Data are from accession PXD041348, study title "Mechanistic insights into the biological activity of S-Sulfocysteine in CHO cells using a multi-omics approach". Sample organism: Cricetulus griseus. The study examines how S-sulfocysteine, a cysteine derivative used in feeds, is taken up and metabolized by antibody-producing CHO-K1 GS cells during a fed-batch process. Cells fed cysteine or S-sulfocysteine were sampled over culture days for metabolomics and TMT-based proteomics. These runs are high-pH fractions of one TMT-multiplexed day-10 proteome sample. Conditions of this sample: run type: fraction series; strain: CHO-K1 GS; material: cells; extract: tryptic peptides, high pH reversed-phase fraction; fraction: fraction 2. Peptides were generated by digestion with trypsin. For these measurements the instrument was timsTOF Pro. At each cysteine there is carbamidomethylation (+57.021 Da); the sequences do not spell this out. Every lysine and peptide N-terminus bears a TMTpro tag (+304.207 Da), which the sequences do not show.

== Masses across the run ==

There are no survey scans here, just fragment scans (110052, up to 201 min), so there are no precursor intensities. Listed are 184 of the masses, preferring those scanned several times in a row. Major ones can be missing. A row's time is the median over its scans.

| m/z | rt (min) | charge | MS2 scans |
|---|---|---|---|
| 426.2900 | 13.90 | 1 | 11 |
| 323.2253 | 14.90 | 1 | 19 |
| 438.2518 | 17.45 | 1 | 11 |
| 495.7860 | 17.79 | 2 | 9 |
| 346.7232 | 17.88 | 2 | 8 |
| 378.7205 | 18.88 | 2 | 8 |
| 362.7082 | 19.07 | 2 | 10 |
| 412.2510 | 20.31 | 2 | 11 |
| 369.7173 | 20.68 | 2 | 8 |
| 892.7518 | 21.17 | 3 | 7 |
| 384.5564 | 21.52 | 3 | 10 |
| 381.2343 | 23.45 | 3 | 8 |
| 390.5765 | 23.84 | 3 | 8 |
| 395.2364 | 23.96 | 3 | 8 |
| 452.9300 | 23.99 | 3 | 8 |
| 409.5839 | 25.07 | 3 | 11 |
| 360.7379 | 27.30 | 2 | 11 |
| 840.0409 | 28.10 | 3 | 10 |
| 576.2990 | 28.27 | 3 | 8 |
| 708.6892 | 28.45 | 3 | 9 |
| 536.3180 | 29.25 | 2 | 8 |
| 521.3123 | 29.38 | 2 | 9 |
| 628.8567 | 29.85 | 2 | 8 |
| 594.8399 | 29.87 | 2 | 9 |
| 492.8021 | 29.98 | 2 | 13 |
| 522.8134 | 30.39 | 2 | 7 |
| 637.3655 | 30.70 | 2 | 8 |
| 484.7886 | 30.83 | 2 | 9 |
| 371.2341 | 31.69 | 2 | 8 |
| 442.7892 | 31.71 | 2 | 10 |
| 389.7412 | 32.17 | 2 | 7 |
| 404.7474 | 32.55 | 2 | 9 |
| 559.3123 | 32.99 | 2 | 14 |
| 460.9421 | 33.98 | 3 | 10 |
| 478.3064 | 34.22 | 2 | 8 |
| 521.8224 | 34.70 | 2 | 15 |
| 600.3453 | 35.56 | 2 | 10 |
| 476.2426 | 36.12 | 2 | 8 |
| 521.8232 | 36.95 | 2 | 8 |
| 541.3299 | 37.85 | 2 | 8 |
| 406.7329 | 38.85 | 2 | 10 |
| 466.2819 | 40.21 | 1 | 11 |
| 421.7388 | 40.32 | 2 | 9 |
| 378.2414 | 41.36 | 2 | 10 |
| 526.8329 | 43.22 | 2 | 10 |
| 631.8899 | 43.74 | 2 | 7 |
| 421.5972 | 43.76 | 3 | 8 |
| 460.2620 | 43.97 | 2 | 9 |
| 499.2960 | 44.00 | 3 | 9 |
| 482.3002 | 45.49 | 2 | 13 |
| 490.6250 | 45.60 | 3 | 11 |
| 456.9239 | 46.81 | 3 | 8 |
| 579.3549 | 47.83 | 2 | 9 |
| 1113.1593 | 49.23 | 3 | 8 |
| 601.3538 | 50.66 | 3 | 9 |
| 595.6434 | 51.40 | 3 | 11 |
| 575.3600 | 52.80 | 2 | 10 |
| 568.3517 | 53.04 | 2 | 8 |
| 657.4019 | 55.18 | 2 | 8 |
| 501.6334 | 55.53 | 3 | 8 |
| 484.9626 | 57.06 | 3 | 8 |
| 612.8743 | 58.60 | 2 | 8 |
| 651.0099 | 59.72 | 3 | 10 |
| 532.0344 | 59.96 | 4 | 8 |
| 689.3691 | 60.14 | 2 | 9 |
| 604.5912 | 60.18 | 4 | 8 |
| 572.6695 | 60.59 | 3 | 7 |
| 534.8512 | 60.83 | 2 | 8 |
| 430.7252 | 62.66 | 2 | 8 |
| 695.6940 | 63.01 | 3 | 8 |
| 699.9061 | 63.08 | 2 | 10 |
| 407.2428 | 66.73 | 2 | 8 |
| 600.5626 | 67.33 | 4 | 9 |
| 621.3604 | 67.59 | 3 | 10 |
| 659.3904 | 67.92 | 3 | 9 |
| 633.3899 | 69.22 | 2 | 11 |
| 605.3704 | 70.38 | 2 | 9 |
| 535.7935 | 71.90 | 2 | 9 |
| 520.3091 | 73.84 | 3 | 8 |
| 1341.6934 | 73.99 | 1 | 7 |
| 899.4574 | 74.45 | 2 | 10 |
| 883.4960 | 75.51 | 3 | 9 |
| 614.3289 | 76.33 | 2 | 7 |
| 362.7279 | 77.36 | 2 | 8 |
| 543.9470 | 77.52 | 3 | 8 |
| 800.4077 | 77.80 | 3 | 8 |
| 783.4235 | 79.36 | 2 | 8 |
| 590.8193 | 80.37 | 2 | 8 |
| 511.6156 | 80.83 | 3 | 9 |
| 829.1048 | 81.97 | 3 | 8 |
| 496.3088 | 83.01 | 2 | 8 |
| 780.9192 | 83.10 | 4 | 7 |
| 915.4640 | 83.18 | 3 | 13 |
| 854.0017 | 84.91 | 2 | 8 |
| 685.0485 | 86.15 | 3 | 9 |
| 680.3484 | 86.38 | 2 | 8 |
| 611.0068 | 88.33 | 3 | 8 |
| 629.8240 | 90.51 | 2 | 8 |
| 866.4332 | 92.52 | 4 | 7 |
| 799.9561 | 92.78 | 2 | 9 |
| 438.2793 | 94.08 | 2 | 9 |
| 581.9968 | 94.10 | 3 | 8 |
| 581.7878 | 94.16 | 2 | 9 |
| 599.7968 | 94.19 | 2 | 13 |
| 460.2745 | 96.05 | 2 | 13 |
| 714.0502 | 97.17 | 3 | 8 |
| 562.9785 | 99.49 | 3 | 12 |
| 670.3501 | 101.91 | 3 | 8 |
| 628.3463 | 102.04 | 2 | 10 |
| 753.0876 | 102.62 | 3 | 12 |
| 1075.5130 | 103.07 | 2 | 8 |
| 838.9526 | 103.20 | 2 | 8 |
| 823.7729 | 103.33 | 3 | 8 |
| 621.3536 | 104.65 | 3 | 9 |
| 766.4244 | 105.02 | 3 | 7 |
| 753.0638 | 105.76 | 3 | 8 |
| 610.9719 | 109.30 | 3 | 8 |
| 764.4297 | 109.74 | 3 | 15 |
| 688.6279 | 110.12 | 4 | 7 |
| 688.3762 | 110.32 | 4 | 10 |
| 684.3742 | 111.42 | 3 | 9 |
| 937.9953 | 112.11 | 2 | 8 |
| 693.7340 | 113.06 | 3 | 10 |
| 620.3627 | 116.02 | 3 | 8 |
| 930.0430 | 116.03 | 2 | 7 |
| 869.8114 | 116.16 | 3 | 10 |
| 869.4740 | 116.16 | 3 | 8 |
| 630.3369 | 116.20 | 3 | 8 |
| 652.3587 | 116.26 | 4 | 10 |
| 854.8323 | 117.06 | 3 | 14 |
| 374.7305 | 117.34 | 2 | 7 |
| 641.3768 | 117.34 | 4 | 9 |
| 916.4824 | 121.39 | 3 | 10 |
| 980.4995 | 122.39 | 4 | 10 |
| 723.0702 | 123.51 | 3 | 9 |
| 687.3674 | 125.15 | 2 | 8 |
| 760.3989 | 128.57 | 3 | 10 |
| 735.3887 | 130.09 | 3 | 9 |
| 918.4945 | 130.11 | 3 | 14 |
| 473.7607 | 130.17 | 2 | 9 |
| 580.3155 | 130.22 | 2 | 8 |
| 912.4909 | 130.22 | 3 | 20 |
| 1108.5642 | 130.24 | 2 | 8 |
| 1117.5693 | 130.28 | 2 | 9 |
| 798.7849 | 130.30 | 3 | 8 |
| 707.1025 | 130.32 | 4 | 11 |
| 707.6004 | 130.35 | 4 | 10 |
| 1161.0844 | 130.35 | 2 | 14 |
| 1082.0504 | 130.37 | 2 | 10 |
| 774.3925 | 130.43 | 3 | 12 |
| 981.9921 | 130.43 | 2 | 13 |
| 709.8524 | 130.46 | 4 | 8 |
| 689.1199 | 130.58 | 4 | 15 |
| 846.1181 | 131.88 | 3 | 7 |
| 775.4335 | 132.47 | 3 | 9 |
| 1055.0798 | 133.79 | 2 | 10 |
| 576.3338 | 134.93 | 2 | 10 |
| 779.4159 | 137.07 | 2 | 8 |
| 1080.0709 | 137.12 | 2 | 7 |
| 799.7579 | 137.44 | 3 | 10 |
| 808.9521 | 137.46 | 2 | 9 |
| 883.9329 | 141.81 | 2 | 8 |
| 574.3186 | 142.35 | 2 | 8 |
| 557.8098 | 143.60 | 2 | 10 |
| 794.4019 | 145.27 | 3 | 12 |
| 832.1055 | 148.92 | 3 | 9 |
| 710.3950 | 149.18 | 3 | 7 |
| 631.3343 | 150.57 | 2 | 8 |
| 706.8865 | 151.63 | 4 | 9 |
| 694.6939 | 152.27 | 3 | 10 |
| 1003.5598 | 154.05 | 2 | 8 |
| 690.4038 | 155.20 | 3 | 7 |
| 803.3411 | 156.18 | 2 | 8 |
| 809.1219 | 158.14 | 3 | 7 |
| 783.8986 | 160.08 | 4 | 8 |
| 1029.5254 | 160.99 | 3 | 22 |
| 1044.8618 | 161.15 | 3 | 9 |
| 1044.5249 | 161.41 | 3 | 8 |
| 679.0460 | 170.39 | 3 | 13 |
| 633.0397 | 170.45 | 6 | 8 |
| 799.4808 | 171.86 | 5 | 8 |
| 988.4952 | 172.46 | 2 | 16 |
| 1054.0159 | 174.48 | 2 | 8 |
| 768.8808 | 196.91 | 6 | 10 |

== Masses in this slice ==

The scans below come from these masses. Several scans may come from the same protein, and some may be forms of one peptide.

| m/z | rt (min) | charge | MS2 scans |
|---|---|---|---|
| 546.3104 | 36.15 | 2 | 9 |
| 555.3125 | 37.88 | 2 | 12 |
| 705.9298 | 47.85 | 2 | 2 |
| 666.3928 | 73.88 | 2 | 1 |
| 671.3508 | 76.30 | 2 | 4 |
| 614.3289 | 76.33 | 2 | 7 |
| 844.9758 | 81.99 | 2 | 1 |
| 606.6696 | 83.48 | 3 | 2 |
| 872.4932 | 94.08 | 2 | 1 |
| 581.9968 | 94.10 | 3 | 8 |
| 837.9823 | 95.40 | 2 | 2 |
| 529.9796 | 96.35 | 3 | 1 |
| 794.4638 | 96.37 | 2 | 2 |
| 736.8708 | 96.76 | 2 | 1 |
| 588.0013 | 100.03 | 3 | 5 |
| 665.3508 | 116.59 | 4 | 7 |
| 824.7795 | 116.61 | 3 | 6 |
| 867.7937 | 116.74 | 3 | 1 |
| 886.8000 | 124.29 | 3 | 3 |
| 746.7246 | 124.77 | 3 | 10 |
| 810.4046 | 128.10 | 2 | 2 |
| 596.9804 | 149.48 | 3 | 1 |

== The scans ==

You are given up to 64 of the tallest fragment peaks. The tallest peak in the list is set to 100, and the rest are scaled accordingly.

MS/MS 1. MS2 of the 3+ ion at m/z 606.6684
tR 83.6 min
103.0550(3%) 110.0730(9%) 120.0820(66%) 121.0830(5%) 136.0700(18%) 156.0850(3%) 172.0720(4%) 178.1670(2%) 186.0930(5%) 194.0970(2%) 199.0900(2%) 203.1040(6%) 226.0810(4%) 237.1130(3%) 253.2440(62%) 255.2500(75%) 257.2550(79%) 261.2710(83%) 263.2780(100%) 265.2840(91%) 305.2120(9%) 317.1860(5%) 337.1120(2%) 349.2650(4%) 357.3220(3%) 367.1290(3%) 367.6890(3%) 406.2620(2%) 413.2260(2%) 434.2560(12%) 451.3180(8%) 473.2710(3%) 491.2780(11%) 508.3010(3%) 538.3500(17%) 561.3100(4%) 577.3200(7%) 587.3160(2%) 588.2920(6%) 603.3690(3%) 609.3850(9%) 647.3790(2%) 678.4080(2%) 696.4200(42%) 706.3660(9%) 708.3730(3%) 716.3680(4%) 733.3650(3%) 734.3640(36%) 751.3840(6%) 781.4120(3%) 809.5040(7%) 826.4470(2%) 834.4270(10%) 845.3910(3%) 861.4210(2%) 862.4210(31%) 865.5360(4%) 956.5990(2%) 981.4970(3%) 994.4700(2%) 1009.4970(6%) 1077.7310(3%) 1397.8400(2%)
Likeliest peptide: EGNEQFISASK
Confidence in the match: near certain, 99%
Ions assigned: 120.0820 is imm F, 696.4200 is y_4, 734.3640 is b_4, 862.4210 is b_5, 538.3500 is y_2, 434.2560 is b_1, 491.2780 is b_2, 834.4270 is a_5, 609.3850 is y_3, 706.3660 is a_4, 305.2120 is tag ion, 451.3180 is y_1, 577.3200 is a_3, 809.5040 is y_5, 1009.4970 is b_6, 588.2920 is b_3-NH3, 473.2710 is b_2-H2O, 845.3910 is b_5-NH3, 981.4970 is a_6, 406.2620 is a_1, 678.4080 is y_4-H2O, 587.3160 is b_3-H2O

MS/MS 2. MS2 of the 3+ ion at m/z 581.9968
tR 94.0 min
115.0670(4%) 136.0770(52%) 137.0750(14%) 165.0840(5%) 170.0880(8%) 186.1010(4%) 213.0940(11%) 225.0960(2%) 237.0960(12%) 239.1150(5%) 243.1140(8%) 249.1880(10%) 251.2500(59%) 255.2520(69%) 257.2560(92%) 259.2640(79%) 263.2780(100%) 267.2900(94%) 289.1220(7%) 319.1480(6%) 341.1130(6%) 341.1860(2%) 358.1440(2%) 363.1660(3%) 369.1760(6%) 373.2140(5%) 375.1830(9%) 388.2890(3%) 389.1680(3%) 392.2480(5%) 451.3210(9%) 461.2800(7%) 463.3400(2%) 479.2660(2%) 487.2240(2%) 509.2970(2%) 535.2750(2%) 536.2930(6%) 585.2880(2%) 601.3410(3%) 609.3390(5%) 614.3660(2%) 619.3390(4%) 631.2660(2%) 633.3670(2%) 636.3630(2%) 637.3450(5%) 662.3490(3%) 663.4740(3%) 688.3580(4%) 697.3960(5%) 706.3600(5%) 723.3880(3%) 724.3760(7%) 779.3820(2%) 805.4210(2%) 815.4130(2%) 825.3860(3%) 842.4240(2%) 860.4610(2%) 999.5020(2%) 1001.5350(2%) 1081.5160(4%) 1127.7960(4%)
Likeliest peptide: SSGTS[Dehydrated]YPDVLK
Confidence in the match: long shot, 25%
Close rivals: SSGTSYPD[Dehydrated]VLK - long shot, 10%
Ions assigned for the leading candidate: 136.0770 is imm Y, 451.3210 is y_1, 536.2930 is b_3, 706.3600 is b_5, 637.3450 is b_4, 392.2480 is b_1, 1081.5160 is b_8, 688.3580 is b_5-H2O, 619.3390 is b_4-H2O, 663.4740 is y_3, 633.3670 is y_9++

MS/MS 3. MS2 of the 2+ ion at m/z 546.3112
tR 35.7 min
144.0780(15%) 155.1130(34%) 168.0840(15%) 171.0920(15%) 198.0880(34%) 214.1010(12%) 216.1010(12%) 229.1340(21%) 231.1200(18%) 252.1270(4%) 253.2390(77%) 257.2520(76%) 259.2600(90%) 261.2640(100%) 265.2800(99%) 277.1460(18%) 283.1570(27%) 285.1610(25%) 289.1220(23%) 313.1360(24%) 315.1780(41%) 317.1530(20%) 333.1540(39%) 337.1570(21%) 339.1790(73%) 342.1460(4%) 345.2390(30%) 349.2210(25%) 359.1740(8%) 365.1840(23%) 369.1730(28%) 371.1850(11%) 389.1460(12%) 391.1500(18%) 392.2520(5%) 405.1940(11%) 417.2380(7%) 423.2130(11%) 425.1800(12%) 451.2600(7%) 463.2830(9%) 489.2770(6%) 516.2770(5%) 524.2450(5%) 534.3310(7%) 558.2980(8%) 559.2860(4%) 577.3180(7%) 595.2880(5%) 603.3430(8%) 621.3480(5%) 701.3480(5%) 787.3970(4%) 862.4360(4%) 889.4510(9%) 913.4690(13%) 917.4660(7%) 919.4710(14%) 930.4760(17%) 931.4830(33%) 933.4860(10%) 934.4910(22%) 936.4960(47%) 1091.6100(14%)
Likeliest peptide: SAAS[Dehydrated]LNSR
Confidence in the match: long shot, 35%
Ions assigned: 315.1780 is y_6++, 1091.6100 is precursor, 463.2830 is b_2, 558.2980 is y_5, 603.3430 is b_4, 359.1740 is y_3-NH3, 534.3310 is b_3, 489.2770 is y_4, 392.2520 is b_1

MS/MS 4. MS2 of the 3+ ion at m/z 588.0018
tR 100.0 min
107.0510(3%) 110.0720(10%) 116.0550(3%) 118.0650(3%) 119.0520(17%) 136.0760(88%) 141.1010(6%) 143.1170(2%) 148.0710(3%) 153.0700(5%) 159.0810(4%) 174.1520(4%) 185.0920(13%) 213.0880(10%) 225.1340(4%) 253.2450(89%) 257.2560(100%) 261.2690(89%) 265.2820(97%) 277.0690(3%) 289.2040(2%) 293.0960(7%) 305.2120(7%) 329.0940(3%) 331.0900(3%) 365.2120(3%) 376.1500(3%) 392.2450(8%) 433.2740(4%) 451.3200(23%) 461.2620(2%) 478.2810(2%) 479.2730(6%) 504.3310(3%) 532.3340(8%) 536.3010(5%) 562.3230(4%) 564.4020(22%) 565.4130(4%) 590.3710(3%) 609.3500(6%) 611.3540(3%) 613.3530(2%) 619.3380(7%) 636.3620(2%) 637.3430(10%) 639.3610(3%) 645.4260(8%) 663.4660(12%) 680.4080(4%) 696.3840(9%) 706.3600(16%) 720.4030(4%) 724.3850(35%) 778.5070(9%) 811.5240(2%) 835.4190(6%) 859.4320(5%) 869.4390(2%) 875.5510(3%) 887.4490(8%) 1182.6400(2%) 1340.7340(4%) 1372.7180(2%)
Likeliest peptide: SSGTSYPDVLK
Confidence in the match: near certain, 99%
Ions assigned: 136.0760 is imm Y, 724.3850 is b_5, 451.3200 is y_1, 564.4020 is y_2, 706.3600 is b_5-H2O, 663.4660 is y_3, 637.3430 is b_4, 778.5070 is y_4, 696.3840 is a_5, 887.4490 is b_6, 392.2450 is b_1, 619.3380 is b_4-H2O, 305.2120 is tag ion, 609.3500 is a_4, 479.2730 is b_2, 536.3010 is b_3, 875.5510 is y_5, 376.1500 is int(YPD), 869.4390 is b_6-H2O, 461.2620 is b_2-H2O

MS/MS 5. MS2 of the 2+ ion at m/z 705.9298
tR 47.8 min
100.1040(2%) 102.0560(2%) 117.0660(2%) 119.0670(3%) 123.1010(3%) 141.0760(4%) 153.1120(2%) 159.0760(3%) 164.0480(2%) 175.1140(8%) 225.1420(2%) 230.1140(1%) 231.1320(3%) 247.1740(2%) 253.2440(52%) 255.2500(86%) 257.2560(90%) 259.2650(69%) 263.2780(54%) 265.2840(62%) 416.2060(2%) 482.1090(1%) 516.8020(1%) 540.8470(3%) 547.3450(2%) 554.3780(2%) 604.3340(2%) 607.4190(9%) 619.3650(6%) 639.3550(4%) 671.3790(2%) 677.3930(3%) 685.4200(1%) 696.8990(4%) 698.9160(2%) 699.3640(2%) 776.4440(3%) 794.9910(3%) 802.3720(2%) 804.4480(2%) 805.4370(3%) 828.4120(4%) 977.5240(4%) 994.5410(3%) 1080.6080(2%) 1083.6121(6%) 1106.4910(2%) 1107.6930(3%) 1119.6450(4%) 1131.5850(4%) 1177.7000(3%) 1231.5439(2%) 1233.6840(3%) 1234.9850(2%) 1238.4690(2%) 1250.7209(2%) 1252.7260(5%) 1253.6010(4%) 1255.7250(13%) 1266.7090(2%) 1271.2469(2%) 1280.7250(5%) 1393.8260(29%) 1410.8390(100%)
Likeliest peptide: no peptide assigned

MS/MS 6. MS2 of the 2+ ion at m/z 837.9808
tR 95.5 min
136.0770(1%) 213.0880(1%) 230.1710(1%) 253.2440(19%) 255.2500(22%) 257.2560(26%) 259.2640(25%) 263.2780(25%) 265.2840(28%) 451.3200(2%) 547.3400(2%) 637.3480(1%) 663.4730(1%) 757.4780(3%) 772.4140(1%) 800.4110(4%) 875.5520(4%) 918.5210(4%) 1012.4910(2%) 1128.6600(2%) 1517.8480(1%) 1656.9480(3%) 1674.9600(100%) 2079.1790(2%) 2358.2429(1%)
Against scan 4, the neutral mass is about 87.04 Da lighter. Shared peaks include scan 4's y_1, y_3 and y_5. Shifted by that mass: scan 4's b_5 to 637.3480 (b_4 here), b_6 to 800.4110 (b_5 here).
Likeliest peptide: SGTSYPDVLK
Confidence in the match: very likely, 85%
Ions assigned: 1674.9600 is precursor, 875.5520 is y_5, 800.4110 is b_5, 1012.4910 is b_7, 451.3200 is y_1, 136.0770 is imm Y, 637.3480 is b_4, 663.4730 is y_3, 772.4140 is a_5

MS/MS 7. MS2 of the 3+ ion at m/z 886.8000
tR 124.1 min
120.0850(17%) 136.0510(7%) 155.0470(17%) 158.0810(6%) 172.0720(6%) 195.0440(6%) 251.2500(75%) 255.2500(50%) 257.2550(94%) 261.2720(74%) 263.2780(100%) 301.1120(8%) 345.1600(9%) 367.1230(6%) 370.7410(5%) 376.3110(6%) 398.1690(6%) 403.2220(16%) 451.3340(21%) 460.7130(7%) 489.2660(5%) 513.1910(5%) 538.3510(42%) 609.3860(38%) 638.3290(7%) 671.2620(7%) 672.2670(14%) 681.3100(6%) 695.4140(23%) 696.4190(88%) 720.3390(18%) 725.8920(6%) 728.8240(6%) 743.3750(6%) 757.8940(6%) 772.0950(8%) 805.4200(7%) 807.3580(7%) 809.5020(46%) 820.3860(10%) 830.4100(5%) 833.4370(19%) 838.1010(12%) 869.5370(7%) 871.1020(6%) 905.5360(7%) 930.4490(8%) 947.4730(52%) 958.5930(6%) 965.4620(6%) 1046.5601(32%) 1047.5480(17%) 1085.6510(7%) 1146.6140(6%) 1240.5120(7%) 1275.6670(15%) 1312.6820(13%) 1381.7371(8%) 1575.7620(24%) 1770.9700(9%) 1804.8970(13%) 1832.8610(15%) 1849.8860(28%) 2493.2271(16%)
Relative to scan 1, the neutral mass is about 840.39 Da heavier. The peaks in common include scan 1's y_2, y_3, y_4 and y_5. Moved by the same mass: that scan's b_6 to 1849.8860 (b_14 here).
Likeliest peptide: GEDNINVVEGNEQFISASK
Confidence in the match: very likely, 90%
Ions assigned: 696.4190 is y_4, 947.4730 is b_6, 809.5020 is y_5, 538.3510 is y_2, 609.3860 is y_3, 1849.8860 is b_14, 833.4370 is b_5, 720.3390 is b_4, 1832.8610 is b_14-NH3, 930.4490 is b_6-NH3, 301.1120 is int(EGN)

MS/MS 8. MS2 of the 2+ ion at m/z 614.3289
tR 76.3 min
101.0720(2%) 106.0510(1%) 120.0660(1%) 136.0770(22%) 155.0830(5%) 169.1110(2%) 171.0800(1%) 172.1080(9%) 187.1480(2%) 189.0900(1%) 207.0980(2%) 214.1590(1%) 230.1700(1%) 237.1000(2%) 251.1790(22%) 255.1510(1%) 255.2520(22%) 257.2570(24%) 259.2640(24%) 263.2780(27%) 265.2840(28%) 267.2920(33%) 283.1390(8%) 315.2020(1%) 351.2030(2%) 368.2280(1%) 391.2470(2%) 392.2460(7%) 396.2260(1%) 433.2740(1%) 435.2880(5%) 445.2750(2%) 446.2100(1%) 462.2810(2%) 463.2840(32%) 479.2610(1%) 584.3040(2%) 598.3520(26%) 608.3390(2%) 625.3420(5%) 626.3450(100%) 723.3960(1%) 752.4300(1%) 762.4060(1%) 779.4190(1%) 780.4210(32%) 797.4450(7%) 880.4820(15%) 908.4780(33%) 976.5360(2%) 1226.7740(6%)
Likeliest peptide: SAYPGQITS
Confidence in the match: near certain, 99%
Ions assigned: 626.3450 is b_3, 908.4780 is b_6, 463.2840 is b_2, 780.4210 is b_5, 598.3520 is a_3, 136.0770 is imm Y, 880.4820 is a_6, 283.1390 is int(PGQ), 392.2460 is b_1, 435.2880 is a_2, 155.0830 is int(PG), 207.0980 is y_2, 608.3390 is b_3-H2O, 101.0720 is imm Q, 584.3040 is y_6-H2O, 445.2750 is b_2-H2O, 106.0510 is y_1, 189.0900 is y_2-H2O, 723.3960 is b_4, 752.4300 is a_5, 762.4060 is b_5-H2O, 396.2260 is int(PGQI)

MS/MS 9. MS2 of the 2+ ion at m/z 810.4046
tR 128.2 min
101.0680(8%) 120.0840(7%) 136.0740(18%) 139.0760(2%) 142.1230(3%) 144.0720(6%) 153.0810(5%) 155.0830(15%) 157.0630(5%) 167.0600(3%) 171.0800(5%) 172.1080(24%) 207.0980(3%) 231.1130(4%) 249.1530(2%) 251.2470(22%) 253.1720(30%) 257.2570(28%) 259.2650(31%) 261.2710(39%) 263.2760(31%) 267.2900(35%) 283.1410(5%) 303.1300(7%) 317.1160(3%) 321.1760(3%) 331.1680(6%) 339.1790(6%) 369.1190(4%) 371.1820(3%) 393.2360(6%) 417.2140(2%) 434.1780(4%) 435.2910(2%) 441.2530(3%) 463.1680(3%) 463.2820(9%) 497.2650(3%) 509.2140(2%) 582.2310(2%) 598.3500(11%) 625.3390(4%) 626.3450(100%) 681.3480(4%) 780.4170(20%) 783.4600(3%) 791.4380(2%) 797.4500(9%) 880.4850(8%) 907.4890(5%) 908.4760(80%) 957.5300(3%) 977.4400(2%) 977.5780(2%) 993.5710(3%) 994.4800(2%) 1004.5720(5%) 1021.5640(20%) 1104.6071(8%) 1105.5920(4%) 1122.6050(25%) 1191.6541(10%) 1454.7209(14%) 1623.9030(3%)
Relative to scan 8, this peptide measures about 392.15 Da heavier. Shared peaks include that scan's b_2, b_3, b_5 and b_6.
Likeliest peptide: SAYPGQITSNMF
Confidence in the match: near certain, 99%
Ions assigned: 626.3450 is b_3, 908.4760 is b_6, 1122.6050 is b_8, 1021.5640 is b_7, 780.4170 is b_5, 136.0740 is imm Y, 1454.7209 is b_11, 598.3500 is a_3, 463.2820 is b_2, 1104.6071 is b_8-H2O, 880.4850 is a_6, 303.1300 is int(TSN), 283.1410 is int(PGQ), 993.5710 is a_7, 435.2910 is a_2, 977.4400 is y_9-NH3

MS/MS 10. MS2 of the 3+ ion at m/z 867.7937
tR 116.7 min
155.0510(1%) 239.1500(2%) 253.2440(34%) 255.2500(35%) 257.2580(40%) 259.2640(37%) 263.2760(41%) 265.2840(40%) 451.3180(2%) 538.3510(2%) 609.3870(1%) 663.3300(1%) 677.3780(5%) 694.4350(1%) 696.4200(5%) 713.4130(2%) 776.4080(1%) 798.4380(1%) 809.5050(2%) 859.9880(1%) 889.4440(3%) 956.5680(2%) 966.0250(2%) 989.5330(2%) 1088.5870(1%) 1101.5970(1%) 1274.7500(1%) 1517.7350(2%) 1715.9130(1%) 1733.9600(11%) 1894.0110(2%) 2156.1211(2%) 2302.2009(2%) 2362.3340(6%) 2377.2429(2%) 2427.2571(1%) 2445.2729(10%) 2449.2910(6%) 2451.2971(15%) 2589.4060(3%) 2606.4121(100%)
Against scan 7, this peptide measures about 57.02 Da lighter. The peaks in common include scan 7's y_2, y_3, y_4 and y_5. Moved by the same mass: scan 7's b_4 to 663.3300 (b_3 here), b_5 to 776.4080 (b_4 here).
Likeliest peptide: EDNINVVEGNEQFISASK
Confidence in the match: very likely, 90%
Ions assigned: 696.4200 is y_4, 538.3510 is y_2, 809.5050 is y_5, 451.3180 is y_1, 1517.7350 is b_11, 956.5680 is y_6, 663.3300 is b_3, 776.4080 is b_4, 1088.5870 is b_7, 609.3870 is y_3

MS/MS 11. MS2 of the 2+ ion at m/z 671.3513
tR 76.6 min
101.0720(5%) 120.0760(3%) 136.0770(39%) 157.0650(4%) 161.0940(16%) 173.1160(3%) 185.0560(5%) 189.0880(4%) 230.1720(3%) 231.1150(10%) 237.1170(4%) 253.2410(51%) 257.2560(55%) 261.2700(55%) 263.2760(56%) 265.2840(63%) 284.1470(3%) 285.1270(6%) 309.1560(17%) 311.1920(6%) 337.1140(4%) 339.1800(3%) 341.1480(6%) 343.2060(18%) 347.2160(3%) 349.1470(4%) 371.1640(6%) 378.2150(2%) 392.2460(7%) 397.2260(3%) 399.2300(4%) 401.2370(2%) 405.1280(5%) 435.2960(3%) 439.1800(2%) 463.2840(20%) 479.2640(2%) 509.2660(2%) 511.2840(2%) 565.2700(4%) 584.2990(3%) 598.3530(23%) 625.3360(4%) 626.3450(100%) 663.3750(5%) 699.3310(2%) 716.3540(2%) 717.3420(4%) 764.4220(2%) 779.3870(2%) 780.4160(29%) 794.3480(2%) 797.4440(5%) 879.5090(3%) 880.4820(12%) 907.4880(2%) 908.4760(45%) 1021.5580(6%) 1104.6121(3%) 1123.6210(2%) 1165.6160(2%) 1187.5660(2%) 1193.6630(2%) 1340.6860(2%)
Compared with scan 8, the neutral mass is about 114.04 Da heavier. Recurring here: scan 8's b_1, b_2, b_3, b_5 and b_6.
Likeliest peptide: SAYPGQITSN
Confidence in the match: near certain, 98%
Ions assigned: 626.3450 is b_3, 908.4760 is b_6, 136.0770 is imm Y, 780.4160 is b_5, 598.3530 is a_3, 463.2840 is b_2, 880.4820 is a_6, 392.2460 is b_1, 1021.5580 is b_7, 101.0720 is imm Q, 584.2990 is int(PGQITS), 699.3310 is y_7-NH3, 716.3540 is y_7

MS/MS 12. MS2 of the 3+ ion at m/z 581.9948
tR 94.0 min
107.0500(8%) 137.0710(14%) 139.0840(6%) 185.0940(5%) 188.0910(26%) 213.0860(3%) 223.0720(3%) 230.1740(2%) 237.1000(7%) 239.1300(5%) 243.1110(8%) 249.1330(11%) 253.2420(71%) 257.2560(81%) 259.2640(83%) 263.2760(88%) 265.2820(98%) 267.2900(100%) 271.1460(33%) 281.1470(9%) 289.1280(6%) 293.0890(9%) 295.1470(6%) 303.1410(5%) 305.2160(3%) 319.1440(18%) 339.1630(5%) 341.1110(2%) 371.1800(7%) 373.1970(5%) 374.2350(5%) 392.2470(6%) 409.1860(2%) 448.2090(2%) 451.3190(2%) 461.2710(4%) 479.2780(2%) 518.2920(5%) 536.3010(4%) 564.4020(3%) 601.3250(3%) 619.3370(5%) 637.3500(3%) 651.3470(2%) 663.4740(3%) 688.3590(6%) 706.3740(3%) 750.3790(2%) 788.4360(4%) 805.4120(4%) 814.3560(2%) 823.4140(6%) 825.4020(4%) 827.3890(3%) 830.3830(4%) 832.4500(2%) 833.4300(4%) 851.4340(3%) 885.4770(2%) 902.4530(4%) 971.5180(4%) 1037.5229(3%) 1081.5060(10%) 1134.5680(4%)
Likeliest peptide: unassigned

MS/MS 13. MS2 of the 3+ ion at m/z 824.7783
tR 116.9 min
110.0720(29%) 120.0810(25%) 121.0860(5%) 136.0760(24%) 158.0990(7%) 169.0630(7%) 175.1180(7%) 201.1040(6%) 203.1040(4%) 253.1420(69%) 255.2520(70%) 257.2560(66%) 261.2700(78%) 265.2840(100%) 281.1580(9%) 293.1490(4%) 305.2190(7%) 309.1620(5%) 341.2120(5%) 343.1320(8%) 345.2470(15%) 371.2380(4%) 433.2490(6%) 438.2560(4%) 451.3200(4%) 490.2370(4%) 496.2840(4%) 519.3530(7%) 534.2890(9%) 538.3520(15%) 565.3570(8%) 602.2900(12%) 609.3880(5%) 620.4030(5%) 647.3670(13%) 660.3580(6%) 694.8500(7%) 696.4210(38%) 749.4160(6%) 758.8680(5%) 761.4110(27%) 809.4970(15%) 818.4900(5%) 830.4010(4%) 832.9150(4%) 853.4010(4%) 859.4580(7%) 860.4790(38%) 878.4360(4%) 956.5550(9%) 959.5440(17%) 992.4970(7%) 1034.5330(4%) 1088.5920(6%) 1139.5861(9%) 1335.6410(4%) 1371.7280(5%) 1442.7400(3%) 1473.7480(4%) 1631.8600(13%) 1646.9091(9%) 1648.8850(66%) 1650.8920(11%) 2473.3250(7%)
Relative to scan 10, the neutral mass is about 129.05 Da lighter. Recurring here: scan 10's y_1, y_2, y_3, y_4 and y_5. Shifted by that mass: that scan's b_3 to 534.2890 (b_2 here), b_4 to 647.3670 (b_3 here), b_7 to 959.5440 (b_6 here).
Likeliest peptide: DNINVVEGNEQFISASK
Confidence in the match: near certain, 99%
Ions assigned: 696.4210 is y_4, 860.4790 is b_5, 761.4110 is b_4, 120.0810 is imm F, 959.5440 is b_6, 538.3520 is y_2, 809.4970 is y_5, 647.3670 is b_3, 534.2890 is b_2, 1088.5920 is b_7, 609.3880 is y_3, 121.0860 is imm F iso1, 451.3200 is y_1

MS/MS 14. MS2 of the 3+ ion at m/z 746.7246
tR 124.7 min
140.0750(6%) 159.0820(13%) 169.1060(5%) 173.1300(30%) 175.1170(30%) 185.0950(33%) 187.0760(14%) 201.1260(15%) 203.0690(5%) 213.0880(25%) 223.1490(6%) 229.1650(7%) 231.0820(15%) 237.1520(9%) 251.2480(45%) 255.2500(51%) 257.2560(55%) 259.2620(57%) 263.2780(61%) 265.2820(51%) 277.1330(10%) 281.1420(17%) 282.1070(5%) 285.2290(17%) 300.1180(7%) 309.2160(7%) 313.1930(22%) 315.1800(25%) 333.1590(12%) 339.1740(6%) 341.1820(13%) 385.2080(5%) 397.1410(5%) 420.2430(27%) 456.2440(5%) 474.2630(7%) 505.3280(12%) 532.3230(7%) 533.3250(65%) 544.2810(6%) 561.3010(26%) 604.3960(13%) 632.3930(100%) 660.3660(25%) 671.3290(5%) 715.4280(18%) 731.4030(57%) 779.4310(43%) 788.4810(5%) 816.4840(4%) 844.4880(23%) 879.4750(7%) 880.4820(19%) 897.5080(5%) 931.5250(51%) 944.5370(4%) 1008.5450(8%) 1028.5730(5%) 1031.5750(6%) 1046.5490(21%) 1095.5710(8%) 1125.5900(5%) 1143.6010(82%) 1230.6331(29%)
Likeliest peptide: no confident match

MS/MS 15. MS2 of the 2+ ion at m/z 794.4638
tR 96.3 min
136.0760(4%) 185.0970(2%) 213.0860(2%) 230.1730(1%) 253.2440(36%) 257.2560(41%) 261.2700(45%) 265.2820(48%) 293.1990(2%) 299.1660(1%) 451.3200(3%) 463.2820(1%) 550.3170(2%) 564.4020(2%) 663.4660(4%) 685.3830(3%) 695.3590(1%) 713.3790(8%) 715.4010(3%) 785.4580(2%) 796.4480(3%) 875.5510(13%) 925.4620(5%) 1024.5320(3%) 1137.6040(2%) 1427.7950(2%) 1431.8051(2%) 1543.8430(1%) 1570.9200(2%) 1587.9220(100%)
Compared with scan 6, this peptide measures about 87.03 Da lighter. Recurring here: that scan's y_1, y_3 and y_5. Shifted by that mass: scan 6's b_4 to 550.3170 (b_3 here), b_5 to 713.3790 (b_4 here), b_7 to 925.4620 (b_6 here).
Likeliest peptide: GTSYPDVLK
Confidence in the match: very likely, 90%
Ions assigned: 1587.9220 is precursor, 875.5510 is y_5, 713.3790 is b_4, 925.4620 is b_6, 136.0760 is imm Y, 663.4660 is y_3, 451.3200 is y_1, 685.3830 is a_4, 1024.5320 is b_7, 785.4580 is precursor-H2O++, 1137.6040 is b_8, 564.4020 is y_2, 550.3170 is b_3, 463.2820 is b_2, 695.3590 is b_4-H2O

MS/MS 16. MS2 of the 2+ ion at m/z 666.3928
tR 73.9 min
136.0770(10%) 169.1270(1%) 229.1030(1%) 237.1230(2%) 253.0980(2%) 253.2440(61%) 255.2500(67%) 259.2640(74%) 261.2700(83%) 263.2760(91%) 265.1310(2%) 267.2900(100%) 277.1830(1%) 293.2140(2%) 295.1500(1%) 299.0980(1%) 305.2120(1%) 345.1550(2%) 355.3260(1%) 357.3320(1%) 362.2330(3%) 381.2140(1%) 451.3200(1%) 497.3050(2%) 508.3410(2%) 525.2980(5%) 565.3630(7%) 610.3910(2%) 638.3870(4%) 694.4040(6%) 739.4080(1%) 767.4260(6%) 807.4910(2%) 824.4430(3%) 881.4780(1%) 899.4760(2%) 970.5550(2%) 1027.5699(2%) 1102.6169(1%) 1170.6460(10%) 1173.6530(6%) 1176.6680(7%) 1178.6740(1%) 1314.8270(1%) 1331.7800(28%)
Likeliest peptide: GYLEGGK
Confidence in the match: very likely, 90%
Ions assigned: 1331.7800 is precursor, 136.0770 is imm Y, 565.3630 is y_3, 767.4260 is b_4, 694.4040 is y_4, 525.2980 is b_2, 638.3870 is b_3, 362.2330 is b_1, 824.4430 is b_5, 807.4910 is y_5, 497.3050 is a_2, 970.5550 is y_6, 508.3410 is y_2, 610.3910 is a_3, 305.2120 is tag ion, 881.4780 is b_6, 451.3200 is y_1

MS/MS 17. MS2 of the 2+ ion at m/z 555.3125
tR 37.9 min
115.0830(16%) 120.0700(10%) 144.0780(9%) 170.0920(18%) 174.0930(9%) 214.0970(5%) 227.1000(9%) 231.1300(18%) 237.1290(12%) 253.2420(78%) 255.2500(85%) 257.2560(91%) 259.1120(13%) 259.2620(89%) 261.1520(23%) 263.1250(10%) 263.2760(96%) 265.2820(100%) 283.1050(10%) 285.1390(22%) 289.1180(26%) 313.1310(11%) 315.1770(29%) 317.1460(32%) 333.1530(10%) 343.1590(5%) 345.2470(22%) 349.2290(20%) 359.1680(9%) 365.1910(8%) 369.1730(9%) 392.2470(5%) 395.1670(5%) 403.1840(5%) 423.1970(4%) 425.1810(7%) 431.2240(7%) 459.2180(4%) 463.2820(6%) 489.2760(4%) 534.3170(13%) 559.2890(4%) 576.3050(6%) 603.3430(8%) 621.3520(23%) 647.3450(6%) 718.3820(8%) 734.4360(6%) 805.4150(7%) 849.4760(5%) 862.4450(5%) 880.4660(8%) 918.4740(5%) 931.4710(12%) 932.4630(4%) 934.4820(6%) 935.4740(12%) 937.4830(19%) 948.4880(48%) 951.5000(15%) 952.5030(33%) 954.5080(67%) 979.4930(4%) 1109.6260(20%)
Likeliest peptide: SAASLNSR
Confidence in the match: very likely, 90%
Ions assigned: 621.3520 is b_4, 1109.6260 is precursor, 534.3170 is b_3, 359.1680 is y_3-NH3, 718.3820 is y_7, 603.3430 is b_4-H2O, 463.2820 is b_2, 647.3450 is y_6, 576.3050 is y_5, 734.4360 is b_5, 392.2470 is b_1, 918.4740 is b_7-NH3, 489.2760 is y_4, 559.2890 is y_5-NH3

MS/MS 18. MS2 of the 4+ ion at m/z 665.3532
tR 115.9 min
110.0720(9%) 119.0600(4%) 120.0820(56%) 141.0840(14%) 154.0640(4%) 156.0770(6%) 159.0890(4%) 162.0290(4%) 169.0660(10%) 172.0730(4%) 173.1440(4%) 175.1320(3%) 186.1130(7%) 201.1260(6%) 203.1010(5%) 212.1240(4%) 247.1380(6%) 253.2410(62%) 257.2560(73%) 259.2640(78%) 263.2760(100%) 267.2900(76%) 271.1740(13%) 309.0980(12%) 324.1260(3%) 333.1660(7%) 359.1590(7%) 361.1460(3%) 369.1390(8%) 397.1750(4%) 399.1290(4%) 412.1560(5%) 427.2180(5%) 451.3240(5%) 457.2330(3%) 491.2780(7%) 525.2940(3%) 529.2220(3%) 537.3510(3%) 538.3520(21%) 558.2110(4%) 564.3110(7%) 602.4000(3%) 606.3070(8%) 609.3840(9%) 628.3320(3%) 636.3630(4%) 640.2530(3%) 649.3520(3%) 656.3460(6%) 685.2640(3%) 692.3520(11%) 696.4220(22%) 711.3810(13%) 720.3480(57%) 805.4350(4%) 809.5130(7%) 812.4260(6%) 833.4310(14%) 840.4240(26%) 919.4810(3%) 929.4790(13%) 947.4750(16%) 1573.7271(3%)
Same neutral mass as scan 7, at another charge, but 8 min earlier. Shared peaks include scan 7's b_4, b_5, b_6, y_2, y_3, y_4 and y_5.
Likeliest peptide: GEDNINVVEGNEQFISASK
Confidence in the match: near certain, 99%
Ions assigned: 720.3480 is b_4, 120.0820 is imm F, 696.4220 is y_4, 538.3520 is y_2, 947.4750 is b_6, 833.4310 is b_5, 692.3520 is a_4, 609.3840 is y_3, 606.3070 is b_3, 491.2780 is b_2, 809.5130 is y_5, 451.3240 is y_1, 805.4350 is a_5, 919.4810 is a_6

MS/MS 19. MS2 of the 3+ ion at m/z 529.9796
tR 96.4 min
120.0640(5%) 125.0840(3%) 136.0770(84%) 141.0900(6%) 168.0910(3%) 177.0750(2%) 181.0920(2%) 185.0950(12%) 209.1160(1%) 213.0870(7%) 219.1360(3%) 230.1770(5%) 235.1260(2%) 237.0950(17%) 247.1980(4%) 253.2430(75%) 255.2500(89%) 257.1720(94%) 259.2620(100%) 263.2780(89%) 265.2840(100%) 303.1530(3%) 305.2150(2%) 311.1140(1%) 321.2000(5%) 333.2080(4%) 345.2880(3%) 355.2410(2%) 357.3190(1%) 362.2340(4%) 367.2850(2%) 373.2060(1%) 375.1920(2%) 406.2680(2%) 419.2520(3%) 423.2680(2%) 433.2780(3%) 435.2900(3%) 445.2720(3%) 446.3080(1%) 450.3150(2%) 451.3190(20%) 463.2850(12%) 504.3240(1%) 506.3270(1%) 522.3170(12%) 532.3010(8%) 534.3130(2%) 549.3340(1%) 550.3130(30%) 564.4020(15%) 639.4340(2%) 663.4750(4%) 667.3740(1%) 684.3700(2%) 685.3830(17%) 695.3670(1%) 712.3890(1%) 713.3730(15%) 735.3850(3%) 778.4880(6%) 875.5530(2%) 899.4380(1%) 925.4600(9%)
The same neutral mass as scan 15, in a different charge state and at about the same time. Recurring here: that scan's b_2, b_3, b_4, b_6, y_1, y_2, y_3 and y_5.
Likeliest peptide: GTSYPDVLK
Confidence in the match: near certain, 99%
Ions assigned: 136.0770 is imm Y, 550.3130 is b_3, 451.3190 is y_1, 685.3830 is a_4, 713.3730 is b_4, 564.4020 is y_2, 522.3170 is a_3, 463.2850 is b_2, 925.4600 is b_6, 532.3010 is b_3-H2O, 778.4880 is y_4, 663.4750 is y_3, 362.2340 is b_1, 435.2900 is a_2, 445.2720 is b_2-H2O, 875.5530 is y_5, 305.2150 is tag ion, 695.3670 is b_4-H2O

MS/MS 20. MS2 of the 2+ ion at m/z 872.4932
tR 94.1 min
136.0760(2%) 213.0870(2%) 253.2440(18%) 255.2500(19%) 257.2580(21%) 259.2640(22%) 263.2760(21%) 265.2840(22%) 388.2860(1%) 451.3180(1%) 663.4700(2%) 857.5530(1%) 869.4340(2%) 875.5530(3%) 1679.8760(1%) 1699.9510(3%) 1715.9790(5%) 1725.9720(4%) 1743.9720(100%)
Likeliest peptide: SSGT[Dehydrated]SYPDVLK
Confidence in the match: long shot, 10%
Close rivals: S[Dehydrated]SGTSYPDVLK - long shot, 10%; SS[Dehydrated]GTSYPDVLK - long shot, 10%; SSGTS[Dehydrated]YPDVLK - long shot, 10%
Ions assigned for the leading candidate: 1743.9720 is precursor, 875.5530 is y_5, 869.4340 is b_6, 663.4700 is y_3, 136.0760 is imm Y, 451.3180 is y_1, 857.5530 is y_5-H2O

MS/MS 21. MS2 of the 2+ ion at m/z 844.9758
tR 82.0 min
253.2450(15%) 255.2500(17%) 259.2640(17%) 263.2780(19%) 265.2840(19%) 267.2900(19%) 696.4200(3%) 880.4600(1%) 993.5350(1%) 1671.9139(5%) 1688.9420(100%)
Likeliest peptide: GNEQFISASK
Confidence in the match: toss-up, 60%
Ions assigned: 1688.9420 is precursor, 696.4200 is y_4, 993.5350 is b_6, 880.4600 is b_5

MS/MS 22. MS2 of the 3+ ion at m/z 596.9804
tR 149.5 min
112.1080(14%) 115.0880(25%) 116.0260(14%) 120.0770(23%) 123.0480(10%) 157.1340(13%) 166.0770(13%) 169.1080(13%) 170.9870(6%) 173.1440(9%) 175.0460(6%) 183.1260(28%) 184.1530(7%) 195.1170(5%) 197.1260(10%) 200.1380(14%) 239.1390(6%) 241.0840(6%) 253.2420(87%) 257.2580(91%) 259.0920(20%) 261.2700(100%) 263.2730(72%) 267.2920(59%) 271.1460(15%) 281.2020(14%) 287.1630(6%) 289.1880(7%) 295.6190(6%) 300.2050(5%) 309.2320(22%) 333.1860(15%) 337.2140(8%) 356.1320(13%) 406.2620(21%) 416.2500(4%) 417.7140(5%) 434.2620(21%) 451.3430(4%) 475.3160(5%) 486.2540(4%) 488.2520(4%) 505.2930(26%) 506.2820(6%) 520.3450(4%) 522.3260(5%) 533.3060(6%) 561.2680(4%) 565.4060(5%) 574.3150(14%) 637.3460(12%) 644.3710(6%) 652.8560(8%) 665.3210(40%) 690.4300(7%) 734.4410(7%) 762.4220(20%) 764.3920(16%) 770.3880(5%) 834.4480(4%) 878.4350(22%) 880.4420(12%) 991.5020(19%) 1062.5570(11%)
Likeliest peptide: not identified

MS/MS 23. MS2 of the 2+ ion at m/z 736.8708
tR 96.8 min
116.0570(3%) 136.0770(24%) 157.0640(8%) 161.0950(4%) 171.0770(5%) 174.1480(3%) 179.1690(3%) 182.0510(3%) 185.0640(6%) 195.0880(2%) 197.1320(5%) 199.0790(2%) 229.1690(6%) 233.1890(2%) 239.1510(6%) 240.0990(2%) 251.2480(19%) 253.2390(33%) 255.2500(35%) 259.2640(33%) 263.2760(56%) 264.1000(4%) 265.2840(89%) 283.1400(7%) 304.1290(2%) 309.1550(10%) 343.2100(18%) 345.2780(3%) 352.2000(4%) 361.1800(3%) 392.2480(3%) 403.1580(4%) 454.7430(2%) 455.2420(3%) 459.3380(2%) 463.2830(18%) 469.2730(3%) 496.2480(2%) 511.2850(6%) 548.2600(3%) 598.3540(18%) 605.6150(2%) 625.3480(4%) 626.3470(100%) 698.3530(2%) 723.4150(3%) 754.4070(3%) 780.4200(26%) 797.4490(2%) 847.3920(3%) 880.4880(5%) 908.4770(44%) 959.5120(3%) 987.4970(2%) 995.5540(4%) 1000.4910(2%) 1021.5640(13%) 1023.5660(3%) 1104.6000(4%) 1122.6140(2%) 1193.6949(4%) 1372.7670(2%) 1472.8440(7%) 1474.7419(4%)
Against scan 11, the neutral mass is about 131.04 Da heavier. The peaks in common include that scan's b_1, b_2, b_3, b_5, b_6 and b_7. Moved by the same mass: that scan's y_7 to 847.3920 (y_8 here).
Likeliest peptide: SAYPGQITSNM
Confidence in the match: near certain, 99%
Ions assigned: 626.3470 is b_3, 908.4770 is b_6, 780.4200 is b_5, 136.0770 is imm Y, 598.3540 is a_3, 463.2830 is b_2, 1021.5640 is b_7, 283.1400 is int(PGQ), 880.4880 is a_6, 264.1000 is y_2, 1104.6000 is b_8-H2O, 392.2480 is b_1, 847.3920 is y_8, 1122.6140 is b_8

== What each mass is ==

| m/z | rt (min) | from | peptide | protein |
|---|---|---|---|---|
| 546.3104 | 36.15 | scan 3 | SAAS[Dehydrated]LNSR (only a guess) | PRSS1 of Bos taurus, a contaminant, if the peptide is right |
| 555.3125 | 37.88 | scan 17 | SAASLNSR | PRSS1 of Bos taurus, a contaminant |
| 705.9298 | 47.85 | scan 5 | not assigned | - |
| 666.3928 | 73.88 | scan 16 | GYLEGGK | PRSS1 of Bos taurus, a contaminant |
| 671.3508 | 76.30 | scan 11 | SAYPGQITSN | PRSS1 of Bos taurus, a contaminant |
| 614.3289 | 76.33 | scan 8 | SAYPGQITS | PRSS1 of Bos taurus, a contaminant |
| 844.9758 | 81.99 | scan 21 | GNEQFISASK (uncertain) | PRSS1 of Bos taurus, a contaminant, if the peptide is right |
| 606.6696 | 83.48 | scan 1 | EGNEQFISASK | PRSS1 of Bos taurus, a contaminant |
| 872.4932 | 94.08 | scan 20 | SSGT[Dehydrated]SYPDVLK (only a guess) | PRSS1 of Bos taurus, a contaminant, if the peptide is right |
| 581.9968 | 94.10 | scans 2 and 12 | SSGTS[Dehydrated]YPDVLK (only a guess) | PRSS1 of Bos taurus, a contaminant, if the peptide is right |
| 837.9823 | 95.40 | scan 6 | SGTSYPDVLK | PRSS1 of Bos taurus, a contaminant |
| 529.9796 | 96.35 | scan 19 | GTSYPDVLK | PRSS1 of Bos taurus, a contaminant |
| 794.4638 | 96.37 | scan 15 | GTSYPDVLK | PRSS1 of Bos taurus, a contaminant |
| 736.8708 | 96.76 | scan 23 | SAYPGQITSNM | PRSS1 of Bos taurus, a contaminant |
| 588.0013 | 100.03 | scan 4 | SSGTSYPDVLK | PRSS1 of Bos taurus, a contaminant |
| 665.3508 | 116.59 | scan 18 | GEDNINVVEGNEQFISASK | PRSS1 of Bos taurus, a contaminant |
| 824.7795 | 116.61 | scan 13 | DNINVVEGNEQFISASK | PRSS1 of Bos taurus, a contaminant |
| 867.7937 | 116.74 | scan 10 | EDNINVVEGNEQFISASK | PRSS1 of Bos taurus, a contaminant |
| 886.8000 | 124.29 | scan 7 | GEDNINVVEGNEQFISASK | PRSS1 of Bos taurus, a contaminant |
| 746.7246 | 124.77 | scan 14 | not assigned | - |
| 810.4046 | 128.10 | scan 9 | SAYPGQITSNMF | PRSS1 of Bos taurus, a contaminant |
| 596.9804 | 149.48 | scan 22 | not assigned | - |

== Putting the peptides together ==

- Scans 1, 4, 6, 7, 8, 9, 10, 11, 13, 15, 16, 17, 18, 19 and 23: 13 peptides of Serine protease 1 (PRSS1, P00760, Bos taurus), a common contaminant. These scans cover residues 74-92, 115-122, 149-159, 173-184 and 187-193 of its 246 residues. Scans 2, 3, 20 and 21 may belong here too.